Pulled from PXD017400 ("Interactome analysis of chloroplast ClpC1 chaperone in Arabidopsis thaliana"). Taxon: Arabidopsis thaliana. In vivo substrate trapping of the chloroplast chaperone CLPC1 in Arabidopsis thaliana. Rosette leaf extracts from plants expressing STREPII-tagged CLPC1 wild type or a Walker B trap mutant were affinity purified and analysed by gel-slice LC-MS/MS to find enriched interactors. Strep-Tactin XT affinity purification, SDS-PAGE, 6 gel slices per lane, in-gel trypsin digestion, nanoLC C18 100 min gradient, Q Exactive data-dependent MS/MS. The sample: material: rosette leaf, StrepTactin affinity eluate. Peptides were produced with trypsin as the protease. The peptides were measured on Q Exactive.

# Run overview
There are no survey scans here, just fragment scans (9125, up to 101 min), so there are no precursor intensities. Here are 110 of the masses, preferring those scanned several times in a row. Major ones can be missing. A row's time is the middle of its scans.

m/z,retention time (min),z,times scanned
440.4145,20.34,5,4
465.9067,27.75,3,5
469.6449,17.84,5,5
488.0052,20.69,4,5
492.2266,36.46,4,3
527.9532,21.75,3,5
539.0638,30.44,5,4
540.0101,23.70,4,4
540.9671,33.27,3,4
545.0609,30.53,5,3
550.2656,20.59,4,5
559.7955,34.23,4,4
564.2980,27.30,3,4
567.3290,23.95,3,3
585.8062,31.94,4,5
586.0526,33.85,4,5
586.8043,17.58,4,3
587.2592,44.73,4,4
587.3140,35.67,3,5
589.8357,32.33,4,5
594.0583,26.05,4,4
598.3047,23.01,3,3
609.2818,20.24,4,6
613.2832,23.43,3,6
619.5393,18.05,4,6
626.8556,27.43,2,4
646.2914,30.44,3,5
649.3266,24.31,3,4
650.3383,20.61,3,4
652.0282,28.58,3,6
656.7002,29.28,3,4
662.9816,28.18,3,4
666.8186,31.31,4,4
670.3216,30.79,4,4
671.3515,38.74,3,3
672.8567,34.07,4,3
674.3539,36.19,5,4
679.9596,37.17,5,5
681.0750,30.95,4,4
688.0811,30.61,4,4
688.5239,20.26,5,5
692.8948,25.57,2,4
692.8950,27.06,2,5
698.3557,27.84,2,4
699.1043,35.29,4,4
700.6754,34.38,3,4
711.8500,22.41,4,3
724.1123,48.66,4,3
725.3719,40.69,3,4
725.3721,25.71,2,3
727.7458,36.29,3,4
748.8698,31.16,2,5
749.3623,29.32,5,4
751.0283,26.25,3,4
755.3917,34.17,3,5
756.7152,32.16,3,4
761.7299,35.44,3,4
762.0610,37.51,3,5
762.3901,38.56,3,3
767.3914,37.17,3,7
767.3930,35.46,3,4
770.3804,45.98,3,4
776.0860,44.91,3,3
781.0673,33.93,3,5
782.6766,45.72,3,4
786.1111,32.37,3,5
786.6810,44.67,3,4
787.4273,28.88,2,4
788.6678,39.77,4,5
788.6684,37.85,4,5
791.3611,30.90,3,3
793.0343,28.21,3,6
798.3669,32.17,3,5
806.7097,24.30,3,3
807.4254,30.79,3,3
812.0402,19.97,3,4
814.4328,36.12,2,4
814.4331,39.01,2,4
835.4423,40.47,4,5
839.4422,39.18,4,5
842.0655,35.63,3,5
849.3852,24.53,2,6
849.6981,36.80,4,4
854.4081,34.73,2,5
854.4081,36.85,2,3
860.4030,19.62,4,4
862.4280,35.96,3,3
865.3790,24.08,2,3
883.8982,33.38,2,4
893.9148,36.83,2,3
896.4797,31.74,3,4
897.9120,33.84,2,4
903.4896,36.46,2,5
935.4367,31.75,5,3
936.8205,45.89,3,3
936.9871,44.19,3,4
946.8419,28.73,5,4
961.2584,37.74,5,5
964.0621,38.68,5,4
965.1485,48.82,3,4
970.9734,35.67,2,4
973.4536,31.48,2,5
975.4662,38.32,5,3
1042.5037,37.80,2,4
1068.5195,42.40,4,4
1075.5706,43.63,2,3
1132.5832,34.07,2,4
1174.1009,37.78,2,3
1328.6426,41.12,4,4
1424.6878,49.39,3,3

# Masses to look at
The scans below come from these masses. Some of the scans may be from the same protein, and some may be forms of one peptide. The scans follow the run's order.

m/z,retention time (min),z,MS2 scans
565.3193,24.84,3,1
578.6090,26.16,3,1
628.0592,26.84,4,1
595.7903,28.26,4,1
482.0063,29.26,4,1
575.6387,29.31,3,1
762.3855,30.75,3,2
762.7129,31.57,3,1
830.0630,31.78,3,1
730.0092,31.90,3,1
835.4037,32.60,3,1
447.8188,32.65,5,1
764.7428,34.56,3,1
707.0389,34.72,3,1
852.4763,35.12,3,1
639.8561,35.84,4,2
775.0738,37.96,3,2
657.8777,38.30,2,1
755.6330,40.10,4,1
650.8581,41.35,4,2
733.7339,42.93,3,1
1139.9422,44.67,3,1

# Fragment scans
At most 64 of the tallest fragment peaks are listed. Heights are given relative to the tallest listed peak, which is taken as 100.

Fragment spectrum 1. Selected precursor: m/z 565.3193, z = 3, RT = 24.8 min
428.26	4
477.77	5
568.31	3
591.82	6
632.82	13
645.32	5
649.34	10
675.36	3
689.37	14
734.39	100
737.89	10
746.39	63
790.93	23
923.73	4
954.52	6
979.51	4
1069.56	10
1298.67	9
Fragment assignments: y8 = 954.52, y8 2+ = 477.77, y9 +D = 1069.56, y10 2+ +I = 591.82, y11 2+ +D = 649.34, y13 2+ +GI = 734.39, y14 2+ +I = 790.93
Peptide: IIGIDIDSKKYETAK, fairly confident

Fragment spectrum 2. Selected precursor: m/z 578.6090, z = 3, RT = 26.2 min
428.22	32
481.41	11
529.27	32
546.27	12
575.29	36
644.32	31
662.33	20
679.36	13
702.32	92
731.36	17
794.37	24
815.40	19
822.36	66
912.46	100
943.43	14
Fragment assignments: y5 = 702.32, y6 +I = 815.40, y7 +P = 912.46, b4 = 428.22, b5 +F = 575.29, b6 +S = 662.33, b7 +C(cam) = 822.36, b6-H2O = 644.32
Peptide: RAEAFSC(cam)PINYYSR, fairly confident

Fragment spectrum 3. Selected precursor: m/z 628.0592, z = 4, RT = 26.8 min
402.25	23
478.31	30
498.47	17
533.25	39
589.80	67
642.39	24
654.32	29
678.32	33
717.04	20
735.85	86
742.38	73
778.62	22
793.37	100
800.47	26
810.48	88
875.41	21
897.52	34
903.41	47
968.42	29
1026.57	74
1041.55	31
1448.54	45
Fragment assignments: y3 +INR = 402.25, y8 2+ = 533.25, y9 2+ +L = 589.80, y10 2+ +E = 654.32, y11 2+ +Y = 735.85, y12 2+ +D = 793.37, y14 2+ +GY = 903.41, b4 = 478.31
Peptide: KIHVPEGYDYELYNRN(deam)DINR, tentative or KIHVPEGYDYELYN(deam)RNDINR, tentative

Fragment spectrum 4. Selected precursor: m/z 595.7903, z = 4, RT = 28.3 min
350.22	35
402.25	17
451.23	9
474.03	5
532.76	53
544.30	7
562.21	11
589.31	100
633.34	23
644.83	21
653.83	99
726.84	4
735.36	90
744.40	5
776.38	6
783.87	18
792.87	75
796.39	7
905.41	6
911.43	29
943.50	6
Fragment assignments: y3 +INR = 402.25, y7 2+ = 451.23, y8 2+ +Y = 532.76, y9 2+ +L = 589.31, y10 2+ +E = 653.83, y11 2+ +Y = 735.36, y12 2+ +D = 792.87, b3 +IHV = 350.22, b6 +PEG = 633.34, b7 +Y = 796.39, b8 +D = 911.43, y10-H2O 2+ = 644.83, y11-NH3 2+ = 726.84, y12-H2O 2+ = 783.87
Peptide: IHVPEGYDYELYNRNDINR, confident

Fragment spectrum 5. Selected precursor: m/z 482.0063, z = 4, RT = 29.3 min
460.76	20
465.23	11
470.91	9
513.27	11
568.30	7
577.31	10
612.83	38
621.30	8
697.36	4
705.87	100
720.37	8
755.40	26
Fragment assignments: y8 2+ = 513.27, y9 2+ +Q = 577.31, y10 2+ +A = 612.83, y11 2+ +W = 705.87, y11 3+ = 470.91, y12 2+ +V = 755.40, y9-H2O 2+ = 568.30, y11-NH3 2+ = 697.36
Peptide: SLNTVWAQHLSEEVRR, fairly confident

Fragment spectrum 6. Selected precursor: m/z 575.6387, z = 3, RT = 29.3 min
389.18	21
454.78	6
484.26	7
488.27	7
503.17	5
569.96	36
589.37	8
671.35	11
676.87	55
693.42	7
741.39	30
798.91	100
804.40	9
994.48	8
Fragment assignments: y5 = 589.37, y11 2+ = 676.87, y12 2+ +E = 741.39, y13 2+ +D = 798.91, parent-NH3 3+ = 569.96
Peptide: KDEPFRFTDTSLIR, fairly confident

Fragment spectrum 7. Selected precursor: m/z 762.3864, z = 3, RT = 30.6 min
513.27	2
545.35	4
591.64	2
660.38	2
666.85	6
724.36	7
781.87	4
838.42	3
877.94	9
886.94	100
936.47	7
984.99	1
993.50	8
Fragment assignments: y4 = 545.35, y5 +D = 660.38, y11 2+ = 666.85, y12 2+ +D = 724.36, y13 2+ +D = 781.87, y15 2+ +PL = 886.94, y16 2+ +V = 936.47, y17 2+ +N = 993.50, b5 = 513.27, b8 +PLD = 838.42, y15-H2O 2+ = 877.94, y17-NH3 2+ = 984.99
Peptide: ADLNVPLDDNQTITDDTRIR, fairly confident

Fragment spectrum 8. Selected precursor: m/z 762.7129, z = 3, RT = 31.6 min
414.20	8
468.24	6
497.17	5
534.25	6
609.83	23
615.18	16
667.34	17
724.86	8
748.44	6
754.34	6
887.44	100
Compared with scan 7, this peptide measures about 0.98 Da heavier. Shifted by that mass, divided by the ion's charge: that scan's y11 2+ to 667.34, y12 2+ to 724.86, y15 2+ to 887.44.
Fragment assignments: y10 2+ = 609.83, y11 2+ +N(deam) = 667.34, y12 2+ +D = 724.86, y15 2+ +PLD = 887.44, b4 = 414.20
Peptide: ADLNVPLDDN(deam)QTITDDTRIR, fairly confident

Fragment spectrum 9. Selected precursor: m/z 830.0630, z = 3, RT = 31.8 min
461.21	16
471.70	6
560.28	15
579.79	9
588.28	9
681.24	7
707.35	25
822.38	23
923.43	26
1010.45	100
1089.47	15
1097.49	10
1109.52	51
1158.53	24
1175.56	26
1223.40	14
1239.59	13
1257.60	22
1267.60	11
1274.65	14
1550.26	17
Fragment assignments: no assignments
Peptide: unassigned

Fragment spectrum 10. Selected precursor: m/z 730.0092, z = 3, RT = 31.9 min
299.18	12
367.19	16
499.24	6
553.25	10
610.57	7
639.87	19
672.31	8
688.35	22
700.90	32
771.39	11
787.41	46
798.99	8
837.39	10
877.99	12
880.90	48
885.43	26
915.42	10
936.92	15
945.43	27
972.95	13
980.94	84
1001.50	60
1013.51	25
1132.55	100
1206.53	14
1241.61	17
Fragment assignments: y5 = 553.25, y9 = 1013.51, y11 +DL = 1241.61, y15 2+ = 837.39, y16 2+ +S = 880.90, y17 2+ +E = 945.43, y18 2+ +A = 980.94, b3 +NLA = 299.18, y17-NH3 2+ = 936.92
Peptide: NLAESTTDDDLKNAFGEYGK, fairly confident

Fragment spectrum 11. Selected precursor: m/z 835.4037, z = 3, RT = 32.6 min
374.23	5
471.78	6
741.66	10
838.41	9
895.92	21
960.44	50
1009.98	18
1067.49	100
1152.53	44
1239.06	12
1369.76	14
Fragment assignments: y16 2+ = 838.41, y17 2+ +D = 895.92, y18 2+ +E = 960.44, y19 2+ +V = 1009.98, y20 2+ +D = 1067.49, y22 2+ +GI = 1152.53
Peptide: SLGIDVEDTGVSSYYSAGSEVGRR, fairly confident

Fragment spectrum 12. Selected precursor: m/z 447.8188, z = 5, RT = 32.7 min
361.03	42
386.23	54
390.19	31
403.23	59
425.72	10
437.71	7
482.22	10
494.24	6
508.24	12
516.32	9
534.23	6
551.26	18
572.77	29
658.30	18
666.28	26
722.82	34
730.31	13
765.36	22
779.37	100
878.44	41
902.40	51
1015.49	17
Fragment assignments: no assignments
Peptide: unassigned

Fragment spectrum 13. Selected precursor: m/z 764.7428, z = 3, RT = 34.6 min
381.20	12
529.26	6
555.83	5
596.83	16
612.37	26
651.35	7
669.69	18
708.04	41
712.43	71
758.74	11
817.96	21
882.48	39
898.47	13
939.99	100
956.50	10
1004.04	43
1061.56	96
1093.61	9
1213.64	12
Fragment assignments: y10 2+ = 596.83, y14 2+ = 817.96, y15 2+ +E = 882.48, y16 2+ +D = 939.99, y17 2+ +K = 1004.04, y17 3+ = 669.69, y18 2+ +D = 1061.56, y18 3+ = 708.04, b5 = 529.26, b17 2+ = 956.50, b16-NH3 2+ = 898.47, parent-H2O 3+ = 758.74
Peptide: AVDKDELTVEERNLLSVAYK, fairly confident

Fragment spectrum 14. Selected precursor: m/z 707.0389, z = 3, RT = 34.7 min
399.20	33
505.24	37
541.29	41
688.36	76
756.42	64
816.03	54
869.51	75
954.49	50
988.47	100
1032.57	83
Fragment assignments: y5 = 541.29, y6 +F = 688.36, y9 +NDA = 988.47, b7 = 756.42, b8 +L = 869.51, b9 +Y = 1032.57
Peptide: K(cam)LASLADLYVNDAFGTAHR, doubtful or KLASLAD(cam)LYVNDAFGTAHR, doubtful

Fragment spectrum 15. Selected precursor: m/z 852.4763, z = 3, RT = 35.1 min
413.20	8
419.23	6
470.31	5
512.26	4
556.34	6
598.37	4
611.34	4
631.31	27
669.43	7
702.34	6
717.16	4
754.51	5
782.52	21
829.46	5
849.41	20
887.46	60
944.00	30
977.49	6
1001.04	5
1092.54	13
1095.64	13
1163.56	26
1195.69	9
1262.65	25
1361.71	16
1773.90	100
Fragment assignments: y4 = 419.23, y6 +PD = 631.31, y7 +A = 702.34, y8 +F = 849.41, y9 +K = 977.49, y10 +D = 1092.54, y11 +A = 1163.56, y12 +V = 1262.65, y13 +V = 1361.71, y17 = 1773.90, y17 2+ = 887.46, y18 2+ +L = 944.00, b6 = 556.34, b7 +L = 669.43, b8 +L = 782.52, b11 +PTD = 1095.64, int PTDVVV = 611.34
Peptide: AKGVSLLLPTDVVVADKFAPDANSK, confident

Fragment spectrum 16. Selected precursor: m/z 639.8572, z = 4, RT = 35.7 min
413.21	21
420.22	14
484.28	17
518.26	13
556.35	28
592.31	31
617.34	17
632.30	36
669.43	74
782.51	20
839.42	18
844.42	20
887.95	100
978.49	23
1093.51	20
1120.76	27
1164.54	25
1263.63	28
Relative to scan 15, this peptide measures about 0.99 Da heavier. The peaks in common include scan 15's b6, b7 and b8. Shifted by that mass: that scan's y4 to 420.22, y6 to 632.30, y9 to 978.49, y10 to 1093.51, y11 to 1164.54.
Fragment assignments: y4 = 420.22, y6 +PD = 632.30, y9 +KFA = 978.49, y10 +D = 1093.51, y11 +A = 1164.54, y12 +V = 1263.63, y16 2+ = 839.42, y17 2+ +P = 887.95, y17 3+ = 592.31, b6 = 556.35, b7 +L = 669.43, b8 +L = 782.51, int PTDV = 413.21
Peptide: AKGVSLLLPTDVVVADKFAPDAN(deam)SK, fairly confident

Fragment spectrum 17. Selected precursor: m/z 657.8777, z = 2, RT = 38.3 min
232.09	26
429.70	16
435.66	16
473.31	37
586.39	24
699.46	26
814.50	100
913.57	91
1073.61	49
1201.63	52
Fragment assignments: y5 = 473.31, y6 +L = 586.39, y7 +L = 699.46, y8 +D = 814.50, y9 +V = 913.57, y10 +C(cam) = 1073.61
Peptide: LGAC(cam)VDLLGGLVK, confident

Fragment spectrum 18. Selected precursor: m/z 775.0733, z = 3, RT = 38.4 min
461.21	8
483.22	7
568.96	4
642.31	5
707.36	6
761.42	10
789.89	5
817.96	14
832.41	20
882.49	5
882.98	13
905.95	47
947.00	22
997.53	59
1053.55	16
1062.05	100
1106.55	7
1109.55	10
Fragment assignments: y13 2+ = 761.42, y14 2+ +L = 817.96, y16 2+ +EE = 947.00, y17 2+ +T = 997.53, y18 2+ +E = 1062.05
Peptide: TVETEELTVEERNLLSVAYK, fairly confident

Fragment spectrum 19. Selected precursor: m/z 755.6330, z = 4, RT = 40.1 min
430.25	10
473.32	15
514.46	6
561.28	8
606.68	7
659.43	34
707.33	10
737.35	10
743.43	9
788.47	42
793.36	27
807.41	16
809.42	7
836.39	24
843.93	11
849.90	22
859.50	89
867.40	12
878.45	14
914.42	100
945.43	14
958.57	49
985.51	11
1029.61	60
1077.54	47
Fragment assignments: y4 = 473.32, y6 +SV = 659.43, y7 +E = 788.47, y8 +A = 859.50, y8 2+ = 430.25, y9 +V = 958.57, y10 +A = 1029.61, b8 = 807.41, b9 +A = 878.45, b11 2+ +KD = 561.28, b13 2+ +YE = 707.33, b15 2+ +DG = 793.36, b16 2+ +L = 849.90, b17 2+ +E = 914.42
Peptide: GVHVAEDVAKDYEDGLEYAVAESVIGKR, fairly confident

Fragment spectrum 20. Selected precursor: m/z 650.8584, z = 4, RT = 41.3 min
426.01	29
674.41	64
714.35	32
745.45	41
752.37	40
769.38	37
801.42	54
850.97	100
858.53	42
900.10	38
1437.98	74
Fragment assignments: y6 = 674.41, y7 +A = 745.45, y8 +L = 858.53, y14 2+ = 801.42, y15 2+ +V = 850.97, b9-H2O = 769.38
Peptide: AQGLSVGSSLVEEDKLELATELLAK, tentative

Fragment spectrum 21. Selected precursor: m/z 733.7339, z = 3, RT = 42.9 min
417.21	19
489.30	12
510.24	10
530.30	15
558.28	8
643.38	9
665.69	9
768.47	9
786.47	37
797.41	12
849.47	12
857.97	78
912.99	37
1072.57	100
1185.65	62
Fragment assignments: y4 = 489.30, y7 +PSI = 786.47, y10 +GDN = 1072.57, y11 +L = 1185.65, y16 2+ = 857.97, y7-H2O = 768.47, y17-H2O 2+ = 912.99, int PFTAL = 530.30, int PFTALL = 643.38
Peptide: GLWQPFTALLGDNPSIDVKK, fairly confident

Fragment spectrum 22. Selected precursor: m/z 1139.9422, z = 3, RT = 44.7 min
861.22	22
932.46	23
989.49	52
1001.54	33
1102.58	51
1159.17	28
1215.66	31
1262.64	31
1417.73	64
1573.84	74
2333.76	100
Fragment assignments: y10 = 932.46, y11 +G = 989.49, y12 +I = 1102.58, y13 +I = 1215.66, y15 +TT = 1417.73, y17 +GV = 1573.84
Peptide: FAAGTEAIANKLAELSEKGVTTIIGGGDSVAAVEK, tentative

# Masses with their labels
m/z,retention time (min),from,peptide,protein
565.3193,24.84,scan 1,IIGIDIDSKKYETAK,ADH2
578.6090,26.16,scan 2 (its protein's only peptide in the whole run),RAEAFSC(cam)PINYYSR,HPR2 (rests on one peptide)
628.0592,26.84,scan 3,KIHVPEGYDYELYNRN(deam)DINR (site uncertain),RGP2
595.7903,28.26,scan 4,IHVPEGYDYELYNRNDINR,RGP2
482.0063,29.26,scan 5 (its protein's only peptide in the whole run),SLNTVWAQHLSEEVRR,ARP1 (rests on one peptide)
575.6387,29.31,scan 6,KDEPFRFTDTSLIR,ABCI7
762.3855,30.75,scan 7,ADLNVPLDDNQTITDDTRIR,PGK1
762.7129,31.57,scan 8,ADLNVPLDDN(deam)QTITDDTRIR,PGK1
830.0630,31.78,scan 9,unknown,-
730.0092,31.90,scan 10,NLAESTTDDDLKNAFGEYGK,PAB2
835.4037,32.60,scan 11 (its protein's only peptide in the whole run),SLGIDVEDTGVSSYYSAGSEVGRR,DRT102 (rests on one peptide)
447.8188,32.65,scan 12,unknown,-
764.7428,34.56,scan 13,AVDKDELTVEERNLLSVAYK,GRF1 (or a close relative)
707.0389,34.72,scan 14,K(cam)LASLADLYVNDAFGTAHR (only a guess),"PGK1 (or a close relative), if the peptide is right"
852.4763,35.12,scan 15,AKGVSLLLPTDVVVADKFAPDANSK,PGK1
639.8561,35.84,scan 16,AKGVSLLLPTDVVVADKFAPDAN(deam)SK,PGK1
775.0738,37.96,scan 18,TVETEELTVEERNLLSVAYK,GRF5
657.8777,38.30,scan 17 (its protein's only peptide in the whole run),LGAC(cam)VDLLGGLVK,Bifunctional inhibitor/plant lipid transfer protein/seed storage helical domain-containing protein (A0A654ESF6) (rests on one peptide)
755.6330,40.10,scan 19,GVHVAEDVAKDYEDGLEYAVAESVIGKR,CAO
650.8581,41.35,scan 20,AQGLSVGSSLVEEDKLELATELLAK (uncertain),"PGK1, if the peptide is right"
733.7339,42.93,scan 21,GLWQPFTALLGDNPSIDVKK,ATPC
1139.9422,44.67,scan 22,FAAGTEAIANKLAELSEKGVTTIIGGGDSVAAVEK (uncertain),"PGK1, if the peptide is right"

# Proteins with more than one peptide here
- Scans 3 and 4: 2 peptides of UDP-arabinopyranose mutase 2 (RGP2, Q9LFW1). These scans cover residues 58-77 of its 360 residues.
- Scans 7, 8, 15 and 16: 2 peptides of Phosphoglycerate kinase 1, chloroplastic (PGK1, Q9LD57). These scans cover residues 99-118 and 335-359 of its 481 residues. Scans 14, 20 and 22 may belong here too.